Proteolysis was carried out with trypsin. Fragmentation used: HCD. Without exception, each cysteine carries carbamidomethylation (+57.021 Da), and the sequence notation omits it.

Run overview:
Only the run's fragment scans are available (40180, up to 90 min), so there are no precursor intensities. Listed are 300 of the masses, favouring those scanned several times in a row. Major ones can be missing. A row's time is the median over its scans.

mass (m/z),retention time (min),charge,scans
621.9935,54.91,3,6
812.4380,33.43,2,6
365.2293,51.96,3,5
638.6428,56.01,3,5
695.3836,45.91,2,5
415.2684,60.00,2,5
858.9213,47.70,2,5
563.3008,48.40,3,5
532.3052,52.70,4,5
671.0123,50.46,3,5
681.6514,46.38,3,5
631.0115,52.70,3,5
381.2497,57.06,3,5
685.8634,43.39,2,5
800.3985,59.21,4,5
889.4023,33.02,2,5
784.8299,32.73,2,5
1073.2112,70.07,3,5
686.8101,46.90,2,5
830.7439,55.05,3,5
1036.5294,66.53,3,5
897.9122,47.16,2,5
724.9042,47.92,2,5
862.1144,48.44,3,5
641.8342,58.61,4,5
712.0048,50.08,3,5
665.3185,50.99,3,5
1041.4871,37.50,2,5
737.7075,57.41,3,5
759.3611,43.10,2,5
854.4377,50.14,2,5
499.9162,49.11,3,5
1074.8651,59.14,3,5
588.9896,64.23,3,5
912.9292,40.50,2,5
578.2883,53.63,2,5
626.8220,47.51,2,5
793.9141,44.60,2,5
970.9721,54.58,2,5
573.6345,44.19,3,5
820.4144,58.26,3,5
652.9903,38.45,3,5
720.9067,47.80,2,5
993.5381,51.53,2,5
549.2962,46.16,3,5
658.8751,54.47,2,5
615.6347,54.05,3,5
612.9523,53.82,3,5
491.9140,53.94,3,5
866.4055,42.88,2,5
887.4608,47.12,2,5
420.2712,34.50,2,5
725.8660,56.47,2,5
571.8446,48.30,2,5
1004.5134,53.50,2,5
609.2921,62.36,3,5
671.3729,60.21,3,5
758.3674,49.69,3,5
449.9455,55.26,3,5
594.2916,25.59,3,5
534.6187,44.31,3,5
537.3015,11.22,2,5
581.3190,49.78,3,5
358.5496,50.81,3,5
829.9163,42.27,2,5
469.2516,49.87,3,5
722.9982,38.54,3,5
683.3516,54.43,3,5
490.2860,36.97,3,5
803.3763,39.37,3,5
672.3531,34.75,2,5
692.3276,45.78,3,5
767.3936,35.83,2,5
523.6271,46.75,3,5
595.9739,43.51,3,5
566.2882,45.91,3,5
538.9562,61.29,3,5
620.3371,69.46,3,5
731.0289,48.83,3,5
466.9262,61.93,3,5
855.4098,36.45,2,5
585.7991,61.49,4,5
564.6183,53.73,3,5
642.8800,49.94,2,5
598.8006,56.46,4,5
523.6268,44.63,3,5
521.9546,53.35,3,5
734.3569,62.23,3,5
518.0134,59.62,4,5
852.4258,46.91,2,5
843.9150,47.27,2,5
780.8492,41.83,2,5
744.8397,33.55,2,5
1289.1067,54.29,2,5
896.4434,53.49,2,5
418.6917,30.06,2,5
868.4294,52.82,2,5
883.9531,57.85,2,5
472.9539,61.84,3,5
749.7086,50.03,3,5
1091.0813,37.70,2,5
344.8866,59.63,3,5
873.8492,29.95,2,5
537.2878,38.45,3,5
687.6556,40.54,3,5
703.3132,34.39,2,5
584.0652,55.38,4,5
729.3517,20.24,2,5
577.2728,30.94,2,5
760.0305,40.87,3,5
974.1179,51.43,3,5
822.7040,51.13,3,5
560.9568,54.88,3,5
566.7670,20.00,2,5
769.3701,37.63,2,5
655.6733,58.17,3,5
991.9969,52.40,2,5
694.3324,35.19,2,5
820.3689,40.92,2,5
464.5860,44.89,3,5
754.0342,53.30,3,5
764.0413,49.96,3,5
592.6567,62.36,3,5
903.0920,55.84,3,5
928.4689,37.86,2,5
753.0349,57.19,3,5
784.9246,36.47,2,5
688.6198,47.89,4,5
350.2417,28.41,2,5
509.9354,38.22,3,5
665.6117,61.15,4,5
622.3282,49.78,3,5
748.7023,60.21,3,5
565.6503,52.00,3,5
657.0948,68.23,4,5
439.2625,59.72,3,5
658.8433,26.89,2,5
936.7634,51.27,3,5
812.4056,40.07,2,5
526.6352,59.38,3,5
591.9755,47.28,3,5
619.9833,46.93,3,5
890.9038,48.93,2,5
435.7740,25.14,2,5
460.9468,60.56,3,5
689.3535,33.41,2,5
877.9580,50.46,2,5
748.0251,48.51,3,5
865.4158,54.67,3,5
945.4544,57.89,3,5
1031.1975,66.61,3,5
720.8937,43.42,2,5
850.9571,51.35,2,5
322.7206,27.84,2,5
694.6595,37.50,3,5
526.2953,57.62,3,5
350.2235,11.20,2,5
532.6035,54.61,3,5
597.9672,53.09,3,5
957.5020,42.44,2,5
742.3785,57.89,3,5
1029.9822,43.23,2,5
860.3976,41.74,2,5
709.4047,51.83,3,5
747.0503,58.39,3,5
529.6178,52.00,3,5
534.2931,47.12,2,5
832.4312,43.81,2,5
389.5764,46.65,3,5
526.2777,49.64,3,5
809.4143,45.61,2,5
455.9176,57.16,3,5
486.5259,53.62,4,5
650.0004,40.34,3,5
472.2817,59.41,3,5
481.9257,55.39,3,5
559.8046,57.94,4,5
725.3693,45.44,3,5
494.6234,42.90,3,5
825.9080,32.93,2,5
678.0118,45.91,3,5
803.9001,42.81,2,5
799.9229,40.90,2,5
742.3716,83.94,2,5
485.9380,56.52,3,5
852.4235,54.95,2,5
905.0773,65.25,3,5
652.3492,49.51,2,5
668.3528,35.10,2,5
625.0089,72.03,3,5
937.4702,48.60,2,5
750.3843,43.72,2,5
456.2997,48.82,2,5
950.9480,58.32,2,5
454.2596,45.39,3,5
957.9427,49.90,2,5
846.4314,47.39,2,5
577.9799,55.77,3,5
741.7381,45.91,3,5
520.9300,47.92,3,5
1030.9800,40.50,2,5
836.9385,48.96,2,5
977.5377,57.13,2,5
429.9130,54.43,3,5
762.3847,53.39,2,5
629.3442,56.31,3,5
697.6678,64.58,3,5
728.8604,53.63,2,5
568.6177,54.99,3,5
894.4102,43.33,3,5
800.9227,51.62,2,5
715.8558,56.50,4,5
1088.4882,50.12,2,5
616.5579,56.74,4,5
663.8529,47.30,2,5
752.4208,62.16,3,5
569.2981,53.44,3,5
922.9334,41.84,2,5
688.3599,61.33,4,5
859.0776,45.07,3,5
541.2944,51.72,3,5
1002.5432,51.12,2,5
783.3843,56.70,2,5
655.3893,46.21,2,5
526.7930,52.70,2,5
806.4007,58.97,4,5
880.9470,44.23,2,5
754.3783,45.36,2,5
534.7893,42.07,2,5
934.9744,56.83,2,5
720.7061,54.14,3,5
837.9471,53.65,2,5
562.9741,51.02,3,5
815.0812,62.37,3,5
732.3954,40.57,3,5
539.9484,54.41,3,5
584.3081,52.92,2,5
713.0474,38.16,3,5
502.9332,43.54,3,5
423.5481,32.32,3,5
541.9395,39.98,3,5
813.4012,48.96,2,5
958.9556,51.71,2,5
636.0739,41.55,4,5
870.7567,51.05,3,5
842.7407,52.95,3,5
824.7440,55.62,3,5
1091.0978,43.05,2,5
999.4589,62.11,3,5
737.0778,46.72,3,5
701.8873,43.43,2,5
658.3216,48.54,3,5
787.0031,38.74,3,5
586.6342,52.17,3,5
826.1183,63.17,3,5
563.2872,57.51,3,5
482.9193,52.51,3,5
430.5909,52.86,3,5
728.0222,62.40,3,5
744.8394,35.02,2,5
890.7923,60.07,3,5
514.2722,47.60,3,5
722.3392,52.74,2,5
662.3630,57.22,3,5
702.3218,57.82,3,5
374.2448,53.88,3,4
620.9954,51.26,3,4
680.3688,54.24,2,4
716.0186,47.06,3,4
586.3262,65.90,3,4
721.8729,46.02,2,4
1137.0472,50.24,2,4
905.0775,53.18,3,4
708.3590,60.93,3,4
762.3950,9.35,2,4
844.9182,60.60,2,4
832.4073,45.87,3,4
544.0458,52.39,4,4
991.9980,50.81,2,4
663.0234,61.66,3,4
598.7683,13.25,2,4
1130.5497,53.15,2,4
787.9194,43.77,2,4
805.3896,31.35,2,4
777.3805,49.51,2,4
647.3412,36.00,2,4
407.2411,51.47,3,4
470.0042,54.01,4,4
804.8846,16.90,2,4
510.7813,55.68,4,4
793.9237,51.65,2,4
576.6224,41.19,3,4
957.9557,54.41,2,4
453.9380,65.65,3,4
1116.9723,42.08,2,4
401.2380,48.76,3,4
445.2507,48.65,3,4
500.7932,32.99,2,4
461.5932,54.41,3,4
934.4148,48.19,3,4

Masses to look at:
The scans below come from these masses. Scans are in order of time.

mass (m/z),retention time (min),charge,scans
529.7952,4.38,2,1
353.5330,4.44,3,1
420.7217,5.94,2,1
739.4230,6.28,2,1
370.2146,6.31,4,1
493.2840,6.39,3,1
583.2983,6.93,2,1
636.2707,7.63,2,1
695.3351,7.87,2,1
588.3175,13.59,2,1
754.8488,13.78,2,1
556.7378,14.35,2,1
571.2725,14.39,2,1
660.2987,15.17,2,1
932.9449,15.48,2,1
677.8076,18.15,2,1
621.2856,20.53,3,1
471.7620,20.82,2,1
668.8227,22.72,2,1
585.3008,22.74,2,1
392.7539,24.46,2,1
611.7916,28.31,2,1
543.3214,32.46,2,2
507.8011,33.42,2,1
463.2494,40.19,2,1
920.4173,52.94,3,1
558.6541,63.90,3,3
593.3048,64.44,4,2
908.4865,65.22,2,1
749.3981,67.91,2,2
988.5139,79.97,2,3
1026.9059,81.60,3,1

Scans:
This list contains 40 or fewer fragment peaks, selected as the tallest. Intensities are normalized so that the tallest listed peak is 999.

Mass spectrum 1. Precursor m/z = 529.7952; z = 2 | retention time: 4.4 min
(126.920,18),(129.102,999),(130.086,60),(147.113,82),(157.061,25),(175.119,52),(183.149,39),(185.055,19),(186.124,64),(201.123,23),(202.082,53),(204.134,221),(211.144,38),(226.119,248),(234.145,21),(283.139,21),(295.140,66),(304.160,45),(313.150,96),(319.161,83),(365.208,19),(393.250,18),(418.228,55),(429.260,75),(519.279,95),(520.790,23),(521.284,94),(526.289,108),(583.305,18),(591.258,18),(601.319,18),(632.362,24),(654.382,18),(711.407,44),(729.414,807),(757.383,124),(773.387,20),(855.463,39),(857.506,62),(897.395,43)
Peptide call: SNKPITVDGK
Posterior probability: 0.99
Alternatives: none
Fragment assignments: y1-H2O = 129.102; y7 = 729.414; y2 = 204.134; int(PITVD) = 526.289; b3-NH3 = 313.150; y5 = 519.279; parent-NH3++ = 521.284; y3 = 319.161; y1 = 147.113; y8++ = 429.260; y2-H2O = 186.124; y8 = 857.506; y1-NH3 = 130.086; y4 = 418.228; b2 = 202.082; y7-H2O = 711.407; int(PI-CO) = 183.149; b8 = 855.463; int(PI) = 211.144; y6 = 632.362; int(TV) = 201.123; parent-H2O++ = 520.790; b2-NH3 = 185.055; y7++ = 365.208; int(PITVDG) = 583.305

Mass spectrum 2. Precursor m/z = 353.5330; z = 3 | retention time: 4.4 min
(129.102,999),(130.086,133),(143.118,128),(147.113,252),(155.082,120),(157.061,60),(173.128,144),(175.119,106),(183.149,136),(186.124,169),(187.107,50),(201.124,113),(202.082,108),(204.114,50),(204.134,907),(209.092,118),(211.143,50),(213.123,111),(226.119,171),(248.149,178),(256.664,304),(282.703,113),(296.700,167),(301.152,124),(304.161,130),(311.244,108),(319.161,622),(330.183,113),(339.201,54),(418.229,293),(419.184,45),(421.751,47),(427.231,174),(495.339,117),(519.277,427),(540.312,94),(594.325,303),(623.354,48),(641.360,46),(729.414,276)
Same neutral mass as scan 1, in a different charge state and at about the same time. Shared peaks include scan 1's b2, y1, y2, y3, y4, y5 and y7.
Peptide call: SNKPITVDGK
Posterior probability: 0.99
Alternatives: none
Fragment assignments: y1-H2O = 129.102; y2 = 204.134; y3 = 319.161; y5 = 519.277; y4 = 418.229; y7 = 729.414; y1 = 147.113; b4 = 427.231; y2-H2O = 186.124; int(TV-CO) = 173.128; int(PI-CO) = 183.149; y1-NH3 = 130.086; y3-H2O = 301.152; int(TV) = 201.124; b2 = 202.082; b5 = 540.312; y2-NH3 = 187.107; int(PI) = 211.143; b6-H2O = 623.354; b6 = 641.360

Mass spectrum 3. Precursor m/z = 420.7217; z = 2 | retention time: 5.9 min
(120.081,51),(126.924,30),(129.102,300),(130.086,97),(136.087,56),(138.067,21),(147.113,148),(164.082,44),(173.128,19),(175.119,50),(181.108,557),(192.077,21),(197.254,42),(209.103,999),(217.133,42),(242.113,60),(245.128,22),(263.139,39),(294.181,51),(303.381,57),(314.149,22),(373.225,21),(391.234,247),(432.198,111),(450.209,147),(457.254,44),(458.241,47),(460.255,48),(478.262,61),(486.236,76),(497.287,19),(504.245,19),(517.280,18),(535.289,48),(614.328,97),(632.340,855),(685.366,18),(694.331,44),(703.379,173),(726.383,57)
Peptide call: HAPGSPFK
Posterior probability: 0.99
Alternatives: none
Fragment assignments: b2 = 209.103; y6 = 632.340; a2 = 181.108; y1-H2O = 129.102; y3 = 391.234; y7 = 703.379; y1 = 147.113; b5 = 450.209; b5-H2O = 432.198; y1-NH3 = 130.086; y6-H2O = 614.328; int(PGSPF) = 486.236; y4 = 478.262; int(PGS) = 242.113; F immonium = 120.081; y2 = 294.181; y4-H2O = 460.255; y5 = 535.289; b7 = 694.331; int(PF-CO) = 217.133; int(PF) = 245.128; y3-H2O = 373.225; y7-H2O = 685.366; y5-H2O = 517.280

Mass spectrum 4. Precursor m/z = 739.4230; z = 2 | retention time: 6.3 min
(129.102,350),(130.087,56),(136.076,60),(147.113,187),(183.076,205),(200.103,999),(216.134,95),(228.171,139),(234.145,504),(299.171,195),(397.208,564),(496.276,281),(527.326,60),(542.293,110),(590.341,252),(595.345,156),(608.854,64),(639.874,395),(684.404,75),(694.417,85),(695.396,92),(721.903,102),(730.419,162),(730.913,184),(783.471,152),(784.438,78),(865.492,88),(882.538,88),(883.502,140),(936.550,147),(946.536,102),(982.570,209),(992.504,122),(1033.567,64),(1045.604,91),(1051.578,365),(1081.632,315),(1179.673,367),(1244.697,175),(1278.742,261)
Peptide call: AQVKDNKVVVYSK
Posterior probability: 0.99
Alternatives: none
Fragment assignments: b2 = 200.103; y3 = 397.208; y2 = 234.145; y11++ = 639.874; y10 = 1179.673; y9 = 1051.578; y1-H2O = 129.102; b10 = 1081.632; y4 = 496.276; y11 = 1278.742; y10++ = 590.341; b9 = 982.570; b2-NH3 = 183.076; b3 = 299.171; y1 = 147.113; parent-NH3++ = 730.913; b11 = 1244.697; parent-H2O++ = 730.419; y5 = 595.345; y8 = 936.550; b8 = 883.502; int(VK) = 228.171; b5 = 542.293; y2-H2O = 216.134; y12-NH3++ = 695.396; b8-H2O = 865.492; y6 = 694.417; b7 = 784.438; y9-H2O = 1033.567; Y immonium = 136.076; y1-NH3 = 130.087

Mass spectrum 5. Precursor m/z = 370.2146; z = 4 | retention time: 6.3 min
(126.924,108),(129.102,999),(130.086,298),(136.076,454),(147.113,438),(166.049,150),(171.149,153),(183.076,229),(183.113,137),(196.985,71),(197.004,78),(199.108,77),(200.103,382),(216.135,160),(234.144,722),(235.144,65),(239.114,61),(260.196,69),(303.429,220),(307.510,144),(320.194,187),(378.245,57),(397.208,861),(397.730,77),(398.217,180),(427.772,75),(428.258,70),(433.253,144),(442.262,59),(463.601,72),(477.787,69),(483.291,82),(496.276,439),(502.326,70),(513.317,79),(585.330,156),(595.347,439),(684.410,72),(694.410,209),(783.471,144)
Same neutral mass as scan 4, in a different charge state and at about the same time. The peaks in common include that scan's b2, y1, y2, y3, y4, y5 and y6.
Peptide call: AQVKDNKVVVYSK
Posterior probability: 0.99
Alternatives: none
Fragment assignments: y1-H2O = 129.102; y3 = 397.208; y2 = 234.144; Y immonium = 136.076; y4 = 496.276; y5 = 595.347; y1 = 147.113; b2 = 200.103; y1-NH3 = 130.086; b2-NH3 = 183.076; y6 = 694.410; y2-H2O = 216.135; b8-H2O++ = 433.253; y3++ = 199.108

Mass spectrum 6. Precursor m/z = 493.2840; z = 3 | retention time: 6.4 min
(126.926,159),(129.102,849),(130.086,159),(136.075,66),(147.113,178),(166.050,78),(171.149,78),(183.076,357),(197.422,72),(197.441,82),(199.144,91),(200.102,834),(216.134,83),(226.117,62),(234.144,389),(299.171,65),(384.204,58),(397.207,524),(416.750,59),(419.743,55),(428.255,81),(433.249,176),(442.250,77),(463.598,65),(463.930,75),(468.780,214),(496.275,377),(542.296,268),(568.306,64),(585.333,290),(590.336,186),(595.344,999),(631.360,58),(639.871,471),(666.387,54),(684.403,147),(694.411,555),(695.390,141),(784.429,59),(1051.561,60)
Same neutral mass as scan 5, in a different charge state and at about the same time. Recurring here: that scan's b2, y1, y2, y3, y4, y5 and y6.
Peptide call: AQVKDNKVVVYSK
Posterior probability: 0.99
Alternatives: none
Fragment assignments: y5 = 595.344; y1-H2O = 129.102; b2 = 200.102; y6 = 694.411; y3 = 397.207; y11++ = 639.871; y2 = 234.144; y4 = 496.275; b2-NH3 = 183.076; b5 = 542.296; y8++ = 468.780; y10++ = 590.336; y1 = 147.113; b8-H2O++ = 433.249; y1-NH3 = 130.086; y12-NH3++ = 695.390; int(VV) = 199.144; y2-H2O = 216.134; int(VV-CO) = 171.149; b8++ = 442.250; Y immonium = 136.075; b3 = 299.171; b7 = 784.429; y11-NH3++ = 631.360; b7-NH3++ = 384.204

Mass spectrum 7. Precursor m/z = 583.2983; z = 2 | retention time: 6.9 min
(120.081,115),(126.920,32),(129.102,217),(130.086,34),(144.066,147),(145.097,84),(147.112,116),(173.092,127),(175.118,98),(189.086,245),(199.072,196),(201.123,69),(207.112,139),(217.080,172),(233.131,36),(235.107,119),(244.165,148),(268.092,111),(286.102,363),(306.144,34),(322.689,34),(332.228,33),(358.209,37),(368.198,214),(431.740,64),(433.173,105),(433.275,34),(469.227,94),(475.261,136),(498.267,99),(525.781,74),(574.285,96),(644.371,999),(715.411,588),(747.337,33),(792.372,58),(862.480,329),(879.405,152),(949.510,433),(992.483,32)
Peptide call: DTSFAPNTGKK
Posterior probability: 0.99
Alternatives: none
Fragment assignments: y6 = 644.371; y7 = 715.411; y9 = 949.510; b3-H2O = 286.102; y8 = 862.480; a2 = 189.086; y1-H2O = 129.102; b2-H2O = 199.072; b2 = 217.080; int(SF-CO) = 207.112; y9++ = 475.261; int(SF) = 235.107; y1 = 147.112; F immonium = 120.081; b4-H2O = 433.173; int(PNTGK) = 498.267; parent-H2O++ = 574.285; y10++ = 525.781; y8++ = 431.740; y7++ = 358.209; y4 = 433.275; int(SFA) = 306.144; y6++ = 322.689; y1-NH3 = 130.086; y3 = 332.228

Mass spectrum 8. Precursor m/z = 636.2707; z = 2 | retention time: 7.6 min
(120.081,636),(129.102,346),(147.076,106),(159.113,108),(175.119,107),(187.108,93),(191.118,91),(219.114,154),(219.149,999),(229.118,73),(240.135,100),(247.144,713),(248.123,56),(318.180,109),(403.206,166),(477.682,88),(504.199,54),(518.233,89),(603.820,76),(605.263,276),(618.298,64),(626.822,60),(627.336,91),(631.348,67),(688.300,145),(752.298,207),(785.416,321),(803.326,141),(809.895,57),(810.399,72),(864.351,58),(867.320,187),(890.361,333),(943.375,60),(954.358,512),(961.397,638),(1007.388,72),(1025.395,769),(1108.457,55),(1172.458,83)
Peptide call: VFASDM[Oxidation]SDNNR
Posterior probability: 0.99
Alternatives: none
Fragment assignments: a2 = 219.149; y9 = 1025.395; b2 = 247.144; y9-CH4SO = 961.397; F immonium = 120.081; y8 = 954.358; y8-CH4SO = 890.361; y5 = 605.263; y6 = 752.298; y7 = 867.320; y3 = 403.206; int(FA) = 219.114; y6-CH4SO = 688.300; y7-CH4SO = 803.326; b3 = 318.180; y1 = 175.119; int(FA-CO) = 191.118; y4 = 518.233; y8++ = 477.682; y10 = 1172.458; y9-H2O = 1007.388; y10-CH4SO = 1108.457; y9-H2O++ = 504.199

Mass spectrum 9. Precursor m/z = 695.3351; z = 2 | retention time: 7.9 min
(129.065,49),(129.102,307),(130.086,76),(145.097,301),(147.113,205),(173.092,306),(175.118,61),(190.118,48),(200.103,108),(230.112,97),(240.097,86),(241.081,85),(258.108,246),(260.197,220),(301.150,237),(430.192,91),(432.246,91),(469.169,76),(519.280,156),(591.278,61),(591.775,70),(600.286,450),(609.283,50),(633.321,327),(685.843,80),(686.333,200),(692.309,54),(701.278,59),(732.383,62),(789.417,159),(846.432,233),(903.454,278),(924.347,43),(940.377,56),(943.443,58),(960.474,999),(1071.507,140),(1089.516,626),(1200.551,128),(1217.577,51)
Peptide call: TAQEGGGGVNSGDIK
Posterior probability: 0.99
Alternatives: none
Fragment assignments: y11 = 960.474; y12 = 1089.516; y13-H2O++ = 600.286; y6 = 633.321; y1-H2O = 129.102; b2 = 173.092; a2 = 145.097; y10 = 903.454; int(QE) = 258.108; b3 = 301.150; y9 = 846.432; y2 = 260.197; y1 = 147.113; parent-H2O++ = 686.333; y8 = 789.417; y5 = 519.280; y12-H2O = 1071.507; y13-NH3 = 1200.551; int(AQ) = 200.103; int(QE-CO) = 230.112; b4 = 430.192; y4 = 432.246; int(QE-H2O) = 240.097; y1-NH3 = 130.086; y7 = 732.383; y11-NH3 = 943.443; y13 = 1217.577

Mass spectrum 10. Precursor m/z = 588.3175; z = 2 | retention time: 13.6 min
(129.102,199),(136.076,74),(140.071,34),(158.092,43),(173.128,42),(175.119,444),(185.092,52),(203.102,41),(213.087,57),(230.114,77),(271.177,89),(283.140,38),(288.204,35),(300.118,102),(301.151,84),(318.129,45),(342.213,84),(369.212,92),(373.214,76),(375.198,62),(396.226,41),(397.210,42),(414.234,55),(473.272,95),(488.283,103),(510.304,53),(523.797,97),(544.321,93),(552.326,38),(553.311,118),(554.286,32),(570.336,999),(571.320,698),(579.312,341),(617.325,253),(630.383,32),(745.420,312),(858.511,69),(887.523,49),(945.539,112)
Peptide call: ETSIKEIAER
Posterior probability: 0.99
Alternatives: none
Fragment assignments: y1 = 175.119; parent-H2O++ = 579.312; y6 = 745.420; y5 = 617.325; y8 = 945.539; y4 = 488.283; b3-H2O = 300.118; y9++ = 523.797; y8++ = 473.272; y6++ = 373.214; y7 = 858.511; y3 = 375.198; b2-H2O = 213.087; b3 = 318.129; y1-NH3 = 158.092; a2 = 203.102

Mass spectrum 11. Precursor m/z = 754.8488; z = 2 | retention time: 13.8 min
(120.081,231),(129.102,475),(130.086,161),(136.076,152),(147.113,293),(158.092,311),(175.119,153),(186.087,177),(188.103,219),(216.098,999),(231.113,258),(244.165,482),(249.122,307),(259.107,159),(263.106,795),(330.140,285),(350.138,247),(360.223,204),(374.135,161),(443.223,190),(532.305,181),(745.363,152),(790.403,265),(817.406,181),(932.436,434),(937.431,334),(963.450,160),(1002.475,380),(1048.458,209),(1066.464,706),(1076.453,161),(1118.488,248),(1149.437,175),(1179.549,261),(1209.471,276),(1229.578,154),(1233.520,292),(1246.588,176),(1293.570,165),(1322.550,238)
Peptide call: NTNIEM[Oxidation]EETANVK
Posterior probability: 0.99
Alternatives: none
Fragment assignments: b2 = 216.098; y9 = 1066.464; y1-H2O = 129.102; y9-CH4SO = 1002.475; y8 = 937.431; y1 = 147.113; b3 = 330.140; y7 = 790.403; y10 = 1179.549; a2 = 188.103; y9-H2O = 1048.458; y3 = 360.223; b4 = 443.223; y5 = 532.305; y1-NH3 = 130.086

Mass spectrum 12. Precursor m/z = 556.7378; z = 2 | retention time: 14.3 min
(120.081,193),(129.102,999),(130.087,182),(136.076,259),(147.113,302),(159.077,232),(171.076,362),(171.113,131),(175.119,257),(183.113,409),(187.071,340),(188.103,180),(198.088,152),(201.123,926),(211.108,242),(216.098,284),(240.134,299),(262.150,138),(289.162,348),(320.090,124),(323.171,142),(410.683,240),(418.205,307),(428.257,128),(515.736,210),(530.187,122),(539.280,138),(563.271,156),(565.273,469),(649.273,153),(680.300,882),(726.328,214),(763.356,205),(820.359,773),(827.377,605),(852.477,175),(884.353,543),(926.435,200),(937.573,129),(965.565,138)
Peptide call: EVGM[Oxidation]DFENR
Posterior probability: 0.99
Alternatives: none
Fragment assignments: a2 = 201.123; y5 = 680.300; y7-CH4SO = 820.359; y7 = 884.353; y4 = 565.273; y2 = 289.162; y3 = 418.205; y1 = 175.119; b2-H2O = 211.108; F immonium = 120.081; int(GM[Oxidation]D) = 320.090; b5-H2O = 530.187

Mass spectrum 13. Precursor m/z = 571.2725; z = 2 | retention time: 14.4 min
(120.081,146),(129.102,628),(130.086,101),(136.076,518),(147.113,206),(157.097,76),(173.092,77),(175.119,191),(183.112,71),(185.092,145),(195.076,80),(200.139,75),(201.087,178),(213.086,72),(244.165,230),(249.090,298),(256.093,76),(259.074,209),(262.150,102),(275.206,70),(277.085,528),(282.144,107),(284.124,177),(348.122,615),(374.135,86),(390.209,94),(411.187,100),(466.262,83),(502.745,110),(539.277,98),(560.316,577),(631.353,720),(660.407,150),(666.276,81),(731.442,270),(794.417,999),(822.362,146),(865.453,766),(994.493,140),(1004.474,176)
Peptide call: M[Oxidation]EAYAGLQSR
Posterior probability: 0.90
Alternatives: none
Fragment assignments: y7 = 794.417; y8 = 865.453; y6 = 631.353; b3 = 348.122; y5 = 560.316; b2 = 277.085; Y immonium = 136.076; a2 = 249.090; b2-H2O = 259.074; y1 = 175.119; int(EA) = 201.087; b3-CH4SO = 284.124; y9 = 994.493; y2 = 262.150; y3 = 390.209; int(EA-CO) = 173.092; b2-CH4SO = 213.086

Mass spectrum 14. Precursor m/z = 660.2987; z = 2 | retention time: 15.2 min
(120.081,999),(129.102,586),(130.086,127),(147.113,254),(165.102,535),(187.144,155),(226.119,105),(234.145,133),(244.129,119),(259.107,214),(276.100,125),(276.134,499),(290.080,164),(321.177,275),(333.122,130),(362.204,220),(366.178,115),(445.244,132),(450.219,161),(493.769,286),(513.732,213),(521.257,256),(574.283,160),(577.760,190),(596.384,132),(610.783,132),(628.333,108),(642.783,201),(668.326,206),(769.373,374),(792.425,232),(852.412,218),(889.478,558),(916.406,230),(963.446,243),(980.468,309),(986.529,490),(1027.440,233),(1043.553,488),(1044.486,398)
Peptide call: FQQM[Oxidation]TFAESSK
Posterior probability: 0.99
Alternatives: none
Fragment assignments: F immonium = 120.081; y1-H2O = 129.102; b2 = 276.134; y7 = 769.373; y9-CH4SO = 980.468; y3 = 321.177; y5 = 521.257; y1 = 147.113; y9-NH3 = 1027.440; y8 = 916.406; y8-CH4SO = 852.412; b2-NH3 = 259.107; y9-H2O++ = 513.732; y6 = 668.326; y10-H2O++ = 577.760; y4 = 450.219; y2 = 234.145; y1-NH3 = 130.086; int(QM[Oxidation]) = 276.100

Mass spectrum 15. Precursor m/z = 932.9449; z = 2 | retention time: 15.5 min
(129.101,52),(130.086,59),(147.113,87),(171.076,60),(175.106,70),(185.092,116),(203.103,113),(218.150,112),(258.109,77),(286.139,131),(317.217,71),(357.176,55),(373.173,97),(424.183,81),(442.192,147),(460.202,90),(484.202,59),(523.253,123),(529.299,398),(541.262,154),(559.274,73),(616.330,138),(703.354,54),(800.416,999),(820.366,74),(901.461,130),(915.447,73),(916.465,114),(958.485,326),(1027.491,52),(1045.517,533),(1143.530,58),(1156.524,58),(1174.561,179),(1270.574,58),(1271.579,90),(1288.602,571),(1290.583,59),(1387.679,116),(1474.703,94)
Peptide call: TTTSSVNESGTPSSPDVAK
Posterior probability: 0.99
Alternatives: none
Fragment assignments: y8 = 800.416; y13 = 1288.602; y11 = 1045.517; y5 = 529.299; y10 = 958.485; y12 = 1174.561; y6 = 616.330; b3-H2O = 286.139; y9 = 901.461; b2-H2O = 185.092; y14 = 1387.679; b2 = 203.103; y2 = 218.150; b4-H2O = 373.173; y15 = 1474.703; y13-NH3 = 1271.579; b5-H2O = 460.202; y1 = 147.113; b8 = 820.366; b6-H2O = 559.274; y3 = 317.217; a2 = 175.106; int(PSSPD) = 484.202; y1-NH3 = 130.086; y1-H2O = 129.101

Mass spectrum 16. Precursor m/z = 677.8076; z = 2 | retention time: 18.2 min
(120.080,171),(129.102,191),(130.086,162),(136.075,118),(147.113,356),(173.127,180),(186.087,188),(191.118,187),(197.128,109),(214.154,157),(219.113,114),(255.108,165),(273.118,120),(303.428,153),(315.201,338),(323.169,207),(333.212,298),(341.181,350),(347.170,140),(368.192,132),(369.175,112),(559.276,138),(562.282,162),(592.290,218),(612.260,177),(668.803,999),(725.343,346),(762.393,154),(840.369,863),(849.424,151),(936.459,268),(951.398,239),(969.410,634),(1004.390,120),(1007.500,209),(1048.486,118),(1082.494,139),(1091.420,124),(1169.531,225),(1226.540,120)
Peptide call: QGSLEDYNDSVK
Posterior probability: 0.99
Alternatives: none
Fragment assignments: parent-H2O++ = 668.803; y7 = 840.369; y8 = 969.410; y1 = 147.113; y6 = 725.343; y3-H2O = 315.201; y3 = 333.212; y8-H2O = 951.398; y10 = 1169.531; y1-H2O = 129.102; b2 = 186.087; b6-H2O = 612.260; b3-H2O = 255.108; y5 = 562.282; y1-NH3 = 130.086; y9 = 1082.494; b4-H2O = 368.192; b10-H2O = 1091.420; b3 = 273.118; b9-H2O = 1004.390; y11 = 1226.540; Y immonium = 136.075; b4-NH3 = 369.175

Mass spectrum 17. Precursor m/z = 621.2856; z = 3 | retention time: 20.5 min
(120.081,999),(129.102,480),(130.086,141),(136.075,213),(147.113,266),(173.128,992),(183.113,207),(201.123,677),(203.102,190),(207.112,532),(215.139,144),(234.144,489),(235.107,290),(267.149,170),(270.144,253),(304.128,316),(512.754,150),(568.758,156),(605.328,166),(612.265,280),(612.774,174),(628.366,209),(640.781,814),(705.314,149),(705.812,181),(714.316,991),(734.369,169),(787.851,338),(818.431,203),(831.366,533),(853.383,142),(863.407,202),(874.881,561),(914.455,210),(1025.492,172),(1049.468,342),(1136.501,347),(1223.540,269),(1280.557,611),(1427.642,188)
Peptide call: ISSFFGSSGEEENKESK
Posterior probability: 0.99
Alternatives: none
Fragment assignments: F immonium = 120.081; a2 = 173.128; y13++ = 714.316; y12++ = 640.781; b2 = 201.123; y12 = 1280.557; y16++ = 874.881; y15++ = 831.366; int(SF-CO) = 207.112; y2 = 234.144; y1-H2O = 129.102; y10 = 1136.501; y9 = 1049.468; y14++ = 787.851; int(SF) = 235.107; y11++ = 612.265; y11 = 1223.540; y1 = 147.113; b3-H2O = 270.144; b2-H2O = 183.113; y7 = 863.407; y13 = 1427.642; y13-NH3++ = 705.812; y6 = 734.369; y5 = 605.328; y10++ = 568.758; y13-H2O++ = 705.314; y1-NH3 = 130.086

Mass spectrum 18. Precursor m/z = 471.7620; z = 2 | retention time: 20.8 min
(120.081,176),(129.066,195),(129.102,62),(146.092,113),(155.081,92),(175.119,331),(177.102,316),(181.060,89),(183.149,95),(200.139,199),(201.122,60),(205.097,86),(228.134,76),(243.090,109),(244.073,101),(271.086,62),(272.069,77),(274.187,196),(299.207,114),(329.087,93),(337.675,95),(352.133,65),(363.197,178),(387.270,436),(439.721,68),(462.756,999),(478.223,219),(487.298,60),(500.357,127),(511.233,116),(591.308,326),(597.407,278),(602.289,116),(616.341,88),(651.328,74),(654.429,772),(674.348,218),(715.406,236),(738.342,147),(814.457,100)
Peptide call: QCGPILVR
Posterior probability: 0.99
Alternatives: none
Fragment assignments: parent-H2O++ = 462.756; y6 = 654.429; y3 = 387.270; y1 = 175.119; y5 = 597.407; y2 = 274.187; y4 = 500.357; y5++ = 299.207; y7 = 814.457; b3-NH3 = 329.087; int(GP) = 155.081; b2-NH3 = 272.069; b6-H2O = 651.328; b2-H2O = 271.086

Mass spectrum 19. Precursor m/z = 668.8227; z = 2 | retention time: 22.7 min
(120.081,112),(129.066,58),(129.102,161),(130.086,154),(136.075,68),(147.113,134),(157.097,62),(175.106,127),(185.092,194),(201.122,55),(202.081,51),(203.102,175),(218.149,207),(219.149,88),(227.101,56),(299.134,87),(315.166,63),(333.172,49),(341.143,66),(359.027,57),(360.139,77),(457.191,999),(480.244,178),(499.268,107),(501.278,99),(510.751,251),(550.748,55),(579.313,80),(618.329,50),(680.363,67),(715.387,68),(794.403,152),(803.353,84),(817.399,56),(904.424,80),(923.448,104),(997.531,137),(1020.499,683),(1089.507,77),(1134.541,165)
Peptide call: TTNPENTVFDAK
Posterior probability: 0.99
Alternatives: none
Fragment assignments: y9 = 1020.499; y9++ = 510.751; y2 = 218.149; b2-H2O = 185.092; y4 = 480.244; b2 = 203.102; y10 = 1134.541; y1-H2O = 129.102; y1-NH3 = 130.086; y7 = 794.403; y1 = 147.113; a2 = 175.106; F immonium = 120.081; y8 = 923.448; b3-H2O = 299.134; y5 = 579.313; y6 = 680.363; int(NPE) = 341.143; y3-H2O = 315.166; int(PE) = 227.101; y2-NH3 = 201.122; y3 = 333.172

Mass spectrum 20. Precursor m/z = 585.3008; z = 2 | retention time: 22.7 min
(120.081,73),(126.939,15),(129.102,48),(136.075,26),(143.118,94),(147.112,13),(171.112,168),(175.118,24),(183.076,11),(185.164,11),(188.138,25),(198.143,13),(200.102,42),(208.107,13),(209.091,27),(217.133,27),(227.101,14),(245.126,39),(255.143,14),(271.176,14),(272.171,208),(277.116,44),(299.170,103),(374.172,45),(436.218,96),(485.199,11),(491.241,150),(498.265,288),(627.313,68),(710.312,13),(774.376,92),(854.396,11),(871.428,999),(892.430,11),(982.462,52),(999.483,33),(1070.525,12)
Peptide call: VAQPFEPEPR
Posterior probability: 0.99
Alternatives: none
Fragment assignments: y7 = 871.428; y4 = 498.265; y2 = 272.171; b2 = 171.112; y8-H2O++ = 491.241; b3 = 299.170; y7++ = 436.218; a2 = 143.118; y6 = 774.376; F immonium = 120.081; y5 = 627.313; y8-NH3 = 982.462; int(PFE) = 374.172; int(FE) = 277.116; int(AQ) = 200.102; int(PF) = 245.126; y8 = 999.483; int(PF-CO) = 217.133; int(EP-H2O) = 209.091; y1 = 175.118; int(EP) = 227.101; y2-NH3 = 255.143; a3 = 271.176; y9 = 1070.525; y7-NH3 = 854.396

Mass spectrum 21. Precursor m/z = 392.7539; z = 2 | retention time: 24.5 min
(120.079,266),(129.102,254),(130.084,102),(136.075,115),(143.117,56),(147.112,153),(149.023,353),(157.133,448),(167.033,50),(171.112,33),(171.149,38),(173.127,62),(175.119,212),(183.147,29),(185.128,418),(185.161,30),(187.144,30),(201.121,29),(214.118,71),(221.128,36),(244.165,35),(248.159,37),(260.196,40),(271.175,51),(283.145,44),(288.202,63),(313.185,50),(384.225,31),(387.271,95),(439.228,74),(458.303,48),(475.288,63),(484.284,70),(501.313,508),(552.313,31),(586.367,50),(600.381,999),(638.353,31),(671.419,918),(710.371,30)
Peptide call: IAVNVIR
Posterior probability: 0.95
Alternatives: none
Fragment assignments: y5 = 600.381; y6 = 671.419; y4 = 501.313; a2 = 157.133; b2 = 185.128; y1 = 175.119; y3 = 387.271; int(VN) = 214.118; y4-NH3 = 484.284; y2 = 288.202; int(AV-CO) = 143.117; y2-NH3 = 271.175; int(VNV) = 313.185; int(AV) = 171.112; int(AVNV) = 384.225

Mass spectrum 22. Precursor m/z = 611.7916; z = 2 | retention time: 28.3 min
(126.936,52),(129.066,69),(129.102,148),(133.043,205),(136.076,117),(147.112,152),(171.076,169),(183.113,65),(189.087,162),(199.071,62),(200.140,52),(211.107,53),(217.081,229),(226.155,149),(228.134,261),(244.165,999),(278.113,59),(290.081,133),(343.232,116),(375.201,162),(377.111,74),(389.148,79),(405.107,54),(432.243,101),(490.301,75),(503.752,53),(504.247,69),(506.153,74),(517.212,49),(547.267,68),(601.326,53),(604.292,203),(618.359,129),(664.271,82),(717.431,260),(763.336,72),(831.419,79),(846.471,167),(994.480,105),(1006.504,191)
Peptide call: TDCEVQFVPK
Posterior probability: 0.99
Alternatives: none
Fragment assignments: y2 = 244.165; int(VQ) = 228.134; y6 = 717.431; b2 = 217.081; C(cam) immonium = 133.043; y8 = 1006.504; y7 = 846.471; int(VQF) = 375.201; a2 = 189.087; y1 = 147.112; y2-H2O = 226.155; y1-H2O = 129.102; int(CE) = 290.081; y5 = 618.359; y3 = 343.232; int(CEV) = 389.148; y4 = 490.301; b4 = 506.153; b3 = 377.111; int(EVQF) = 504.247; b2-H2O = 199.071; int(DCE) = 405.107; y8++ = 503.752; int(VQ-CO) = 200.140

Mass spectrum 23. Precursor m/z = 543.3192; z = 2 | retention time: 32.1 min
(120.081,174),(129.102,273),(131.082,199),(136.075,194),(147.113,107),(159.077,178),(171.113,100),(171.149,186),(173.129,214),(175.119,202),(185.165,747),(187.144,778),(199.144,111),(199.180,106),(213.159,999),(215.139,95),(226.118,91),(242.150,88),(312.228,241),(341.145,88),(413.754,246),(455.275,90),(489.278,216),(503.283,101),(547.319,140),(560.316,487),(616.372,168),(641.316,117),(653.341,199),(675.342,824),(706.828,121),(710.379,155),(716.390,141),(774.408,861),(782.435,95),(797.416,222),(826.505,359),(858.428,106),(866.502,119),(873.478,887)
Peptide call: VLVVDAGGSLR
Posterior probability: 0.99
Alternatives: none
Fragment assignments: b2 = 213.159; y9 = 873.478; y8 = 774.408; y7 = 675.342; a2 = 185.165; y6 = 560.316; b3 = 312.228; y5 = 489.278; y1 = 175.119; int(VV-CO) = 171.149; int(VV) = 199.144

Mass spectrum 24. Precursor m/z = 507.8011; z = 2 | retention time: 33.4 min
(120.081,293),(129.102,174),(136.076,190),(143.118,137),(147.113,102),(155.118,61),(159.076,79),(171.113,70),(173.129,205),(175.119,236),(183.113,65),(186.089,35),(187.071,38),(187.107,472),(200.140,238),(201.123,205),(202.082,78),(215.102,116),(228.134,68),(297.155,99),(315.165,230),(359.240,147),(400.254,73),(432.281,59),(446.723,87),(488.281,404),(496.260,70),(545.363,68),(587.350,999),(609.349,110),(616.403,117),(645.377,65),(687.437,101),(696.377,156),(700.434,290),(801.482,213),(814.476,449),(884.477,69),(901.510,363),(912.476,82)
Peptide call: LSNIVELAR
Posterior probability: 0.99
Alternatives: none
Fragment assignments: y5 = 587.350; y7 = 814.476; y4 = 488.281; y8 = 901.510; y6 = 700.434; int(NI-CO) = 200.140; y1 = 175.119; b3 = 315.165; b2 = 201.123; a2 = 173.129; y3 = 359.240; b3-H2O = 297.155; int(SN) = 202.082; y8-NH3 = 884.477; int(NI) = 228.134; b2-H2O = 183.113

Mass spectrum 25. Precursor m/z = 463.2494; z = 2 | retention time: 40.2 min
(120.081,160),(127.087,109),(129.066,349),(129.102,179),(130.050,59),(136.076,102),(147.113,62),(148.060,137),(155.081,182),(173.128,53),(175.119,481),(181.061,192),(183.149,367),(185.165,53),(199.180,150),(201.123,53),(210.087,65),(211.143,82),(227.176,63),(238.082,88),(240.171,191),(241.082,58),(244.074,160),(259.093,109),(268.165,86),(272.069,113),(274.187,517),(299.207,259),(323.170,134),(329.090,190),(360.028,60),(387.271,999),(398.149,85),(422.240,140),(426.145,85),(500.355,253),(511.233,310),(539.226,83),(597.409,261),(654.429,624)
Compared with scan 18, the neutral mass is about 17.03 Da lighter. Recurring here: that scan's y1, y2, y3, y4, y5, y5++ and y6.
Peptide call: [Gln->pyro-Glu]-QCGPILVR
Posterior probability: 0.99
Alternatives: none
Fragment assignments: y3 = 387.271; y6 = 654.429; y2 = 274.187; y1 = 175.119; int(PI-CO) = 183.149; a5 = 511.233; y5 = 597.409; y5++ = 299.207; y4 = 500.355; b3 = 329.090; int(GP) = 155.081; a2 = 244.074; int(IL-CO) = 199.180; b2 = 272.069; int(GP-CO) = 127.087; int(GPI) = 268.165; b4 = 426.145; a4 = 398.149; b5 = 539.226; int(PI) = 211.143; int(IL) = 227.176

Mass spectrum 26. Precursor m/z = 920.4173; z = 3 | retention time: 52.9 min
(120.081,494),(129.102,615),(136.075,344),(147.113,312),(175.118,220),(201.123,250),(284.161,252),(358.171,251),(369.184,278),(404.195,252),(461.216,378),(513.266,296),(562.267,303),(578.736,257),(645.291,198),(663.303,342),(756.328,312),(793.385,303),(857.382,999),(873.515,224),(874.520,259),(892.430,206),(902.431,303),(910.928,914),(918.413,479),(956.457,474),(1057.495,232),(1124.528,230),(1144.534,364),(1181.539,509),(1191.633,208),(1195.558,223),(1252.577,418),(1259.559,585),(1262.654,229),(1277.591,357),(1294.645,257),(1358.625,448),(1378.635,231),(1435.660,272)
Peptide call: no confident match

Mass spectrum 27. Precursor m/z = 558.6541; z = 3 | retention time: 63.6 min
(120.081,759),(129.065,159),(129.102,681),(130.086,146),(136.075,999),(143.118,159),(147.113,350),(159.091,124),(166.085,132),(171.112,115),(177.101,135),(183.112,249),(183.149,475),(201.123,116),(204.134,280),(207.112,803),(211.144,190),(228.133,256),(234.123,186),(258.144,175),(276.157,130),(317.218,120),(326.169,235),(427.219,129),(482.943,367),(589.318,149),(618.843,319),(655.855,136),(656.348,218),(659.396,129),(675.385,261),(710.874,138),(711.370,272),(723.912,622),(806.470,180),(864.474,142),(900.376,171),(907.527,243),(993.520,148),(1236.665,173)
Peptide call: GAVPLDTLTFDKVIGK
Posterior probability: 0.99
Alternatives: none
Fragment assignments: F immonium = 120.081; y1-H2O = 129.102; y13++ = 723.912; y13+++ = 482.943; y1 = 147.113; y11++ = 618.843; y2 = 204.134; y12++ = 675.385; b3 = 228.133; y8 = 907.527; int(PLD) = 326.169; y7 = 806.470; y11 = 1236.665; b2 = 129.065; y1-NH3 = 130.086; int(PLDT) = 427.219; y6 = 659.396; y3 = 317.218

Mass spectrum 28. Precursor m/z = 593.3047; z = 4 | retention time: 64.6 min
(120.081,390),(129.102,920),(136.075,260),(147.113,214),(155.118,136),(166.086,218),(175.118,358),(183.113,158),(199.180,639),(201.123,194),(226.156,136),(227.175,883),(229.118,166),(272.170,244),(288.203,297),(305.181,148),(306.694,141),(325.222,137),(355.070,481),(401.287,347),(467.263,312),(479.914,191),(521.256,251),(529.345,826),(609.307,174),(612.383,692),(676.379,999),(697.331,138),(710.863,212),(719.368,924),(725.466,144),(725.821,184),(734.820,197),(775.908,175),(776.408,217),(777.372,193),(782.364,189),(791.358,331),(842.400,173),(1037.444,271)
Peptide call: LDDAKEDSYKDSTLIM[Oxidation]QLLR
Posterior probability: 0.90
Alternatives: none
Fragment assignments: y5 = 676.379; y4 = 529.345; y5-CH4SO = 612.383; y1 = 175.118; y3 = 401.287; y2 = 288.203; b9 = 1037.444; Y immonium = 136.075; b13++ = 734.820; a2 = 201.123; b14-H2O++ = 782.364; b13-H2O++ = 725.821; b2 = 229.118; y6-CH4SO = 725.466

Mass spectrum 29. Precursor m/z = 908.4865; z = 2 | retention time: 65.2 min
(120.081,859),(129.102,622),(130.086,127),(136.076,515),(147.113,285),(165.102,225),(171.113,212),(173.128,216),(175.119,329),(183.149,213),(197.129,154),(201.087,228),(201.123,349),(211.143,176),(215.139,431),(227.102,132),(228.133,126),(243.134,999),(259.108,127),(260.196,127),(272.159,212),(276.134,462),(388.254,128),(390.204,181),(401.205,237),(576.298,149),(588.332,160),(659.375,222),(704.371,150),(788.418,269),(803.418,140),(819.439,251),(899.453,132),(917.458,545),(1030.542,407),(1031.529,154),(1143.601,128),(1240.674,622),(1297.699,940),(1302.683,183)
Peptide call: LEFQGPLLEEAAEQIK via the M+1 peak
Posterior probability: 0.99
Alternatives: none
Fragment assignments: b2 = 243.134; y12 = 1297.699; F immonium = 120.081; y11 = 1240.674; y1-H2O = 129.102; y8 = 917.458; int(FQ) = 276.134; a2 = 215.139; y9 = 1030.542; y1 = 147.113; y7 = 788.418; int(EA) = 201.087; y6 = 659.375; int(PL-CO) = 183.149; b3 = 390.204; int(PL) = 211.143; y5 = 588.332; y13-H2O++ = 704.371; parent-NH3++ = 899.453; y3 = 388.254; y1-NH3 = 130.086; y2 = 260.196

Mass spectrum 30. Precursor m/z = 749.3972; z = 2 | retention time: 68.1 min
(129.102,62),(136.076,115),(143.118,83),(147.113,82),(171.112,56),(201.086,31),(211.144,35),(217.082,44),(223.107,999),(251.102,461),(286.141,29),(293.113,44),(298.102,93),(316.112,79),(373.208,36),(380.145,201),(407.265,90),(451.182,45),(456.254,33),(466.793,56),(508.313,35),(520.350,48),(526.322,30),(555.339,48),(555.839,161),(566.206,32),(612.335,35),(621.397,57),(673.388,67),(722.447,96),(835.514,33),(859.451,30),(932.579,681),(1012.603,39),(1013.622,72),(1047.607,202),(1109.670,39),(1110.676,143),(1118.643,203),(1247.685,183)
Peptide call: SYEADPLTTLFIK
Posterior probability: 0.99
Alternatives: none
Fragment assignments: a2 = 223.107; y8 = 932.579; b2 = 251.102; y10 = 1118.643; y9 = 1047.607; b3 = 380.145; y11 = 1247.685; Y immonium = 136.076; y6 = 722.447; int(EAD-H2O) = 298.102; y3 = 407.265; y1 = 147.113; int(EAD) = 316.112; int(PLTTLF) = 673.388; y1-H2O = 129.102; y5 = 621.397; y8++ = 466.793; y4 = 520.350; b4 = 451.182; int(YE) = 293.113; int(PL) = 211.144; b5 = 566.206; int(EA) = 201.086; int(PLTTL) = 526.322

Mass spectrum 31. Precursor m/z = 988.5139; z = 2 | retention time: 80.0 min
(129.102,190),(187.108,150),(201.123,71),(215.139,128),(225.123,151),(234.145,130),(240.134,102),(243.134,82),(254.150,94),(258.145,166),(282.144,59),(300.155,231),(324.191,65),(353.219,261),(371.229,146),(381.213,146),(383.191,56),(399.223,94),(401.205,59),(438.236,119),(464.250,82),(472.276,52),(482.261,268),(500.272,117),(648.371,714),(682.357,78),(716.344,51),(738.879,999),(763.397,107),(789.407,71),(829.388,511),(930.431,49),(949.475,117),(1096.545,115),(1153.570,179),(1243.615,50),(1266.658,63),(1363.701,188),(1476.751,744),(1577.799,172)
Peptide call: ELGVTP[Oxidation]PLGFWDPLGFSK
Posterior probability: 0.90
Alternatives: none
Fragment assignments: y13++ = 738.879; y13 = 1476.751; y6 = 648.371; b5-H2O = 482.261; b3 = 300.155; y1-H2O = 129.102; y12 = 1363.701; y10 = 1153.570; y14 = 1577.799; int(GVT) = 258.145; b2-H2O = 225.123; a4 = 371.229; y3 = 381.213; y2 = 234.145; a2 = 215.139; y4 = 438.236; b5 = 500.272; y8 = 949.475; y9 = 1096.545; y7 = 763.397; int(GVT-H2O) = 240.134; b4 = 399.223; b2 = 243.134; y12++ = 682.357; int(VT) = 201.123; y14++ = 789.407; int(P[Oxidation]PL) = 324.191; y11 = 1266.658; b3-H2O = 282.144; int(DPLG) = 383.191; a5 = 472.276; int(PLGFWD) = 716.344

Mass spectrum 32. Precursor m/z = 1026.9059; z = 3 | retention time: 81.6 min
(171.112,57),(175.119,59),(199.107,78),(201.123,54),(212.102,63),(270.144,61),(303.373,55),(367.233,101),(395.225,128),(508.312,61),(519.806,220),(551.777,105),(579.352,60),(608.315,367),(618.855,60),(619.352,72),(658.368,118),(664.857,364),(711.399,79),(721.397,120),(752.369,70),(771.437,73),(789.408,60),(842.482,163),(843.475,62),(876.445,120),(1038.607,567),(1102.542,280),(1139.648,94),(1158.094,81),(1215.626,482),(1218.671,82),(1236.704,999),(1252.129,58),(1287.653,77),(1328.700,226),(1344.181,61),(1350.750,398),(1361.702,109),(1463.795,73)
Peptide call: IPTYNSLSPELILSSLNPTPVALNQQLR
Posterior probability: 0.85
Alternatives: none
Fragment assignments: y11 = 1236.704; y9 = 1038.607; b11 = 1215.626; y12 = 1350.750; b10 = 1102.542; b12 = 1328.700; y9++ = 519.806; y7 = 842.482; b8 = 876.445; y5 = 658.368; y10 = 1139.648; int(PT) = 199.107; y11++ 13C = 619.352; int(NP) = 212.102; y11++ = 618.855; int(PTPVAL) = 579.352; b7 = 789.408; y1 = 175.119; int(VA) = 171.112; int(SL) = 201.123

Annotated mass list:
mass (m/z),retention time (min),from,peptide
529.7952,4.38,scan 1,SNKPITVDGK
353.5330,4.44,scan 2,SNKPITVDGK
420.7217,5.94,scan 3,HAPGSPFK
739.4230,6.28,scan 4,AQVKDNKVVVYSK
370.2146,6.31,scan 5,AQVKDNKVVVYSK
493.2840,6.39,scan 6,AQVKDNKVVVYSK
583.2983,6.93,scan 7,DTSFAPNTGKK
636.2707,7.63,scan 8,VFASDM[Oxidation]SDNNR
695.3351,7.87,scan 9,TAQEGGGGVNSGDIK
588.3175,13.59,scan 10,ETSIKEIAER
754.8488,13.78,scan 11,NTNIEM[Oxidation]EETANVK
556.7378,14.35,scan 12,EVGM[Oxidation]DFENR
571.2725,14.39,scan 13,M[Oxidation]EAYAGLQSR
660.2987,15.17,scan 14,FQQM[Oxidation]TFAESSK
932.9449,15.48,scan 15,TTTSSVNESGTPSSPDVAK
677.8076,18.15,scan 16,QGSLEDYNDSVK
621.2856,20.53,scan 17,ISSFFGSSGEEENKESK
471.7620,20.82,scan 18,QCGPILVR
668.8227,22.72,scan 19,TTNPENTVFDAK
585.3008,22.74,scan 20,VAQPFEPEPR
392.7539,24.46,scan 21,IAVNVIR
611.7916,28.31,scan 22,TDCEVQFVPK
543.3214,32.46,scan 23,VLVVDAGGSLR
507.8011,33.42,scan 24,LSNIVELAR
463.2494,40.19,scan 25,[Gln->pyro-Glu]-QCGPILVR
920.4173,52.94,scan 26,not assigned
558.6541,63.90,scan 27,GAVPLDTLTFDKVIGK
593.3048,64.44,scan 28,LDDAKEDSYKDSTLIM[Oxidation]QLLR
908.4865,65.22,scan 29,LEFQGPLLEEAAEQIK via the M+1 peak
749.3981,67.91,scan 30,SYEADPLTTLFIK
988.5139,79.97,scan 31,ELGVTP[Oxidation]PLGFWDPLGFSK
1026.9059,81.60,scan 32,IPTYNSLSPELILSSLNPTPVALNQQLR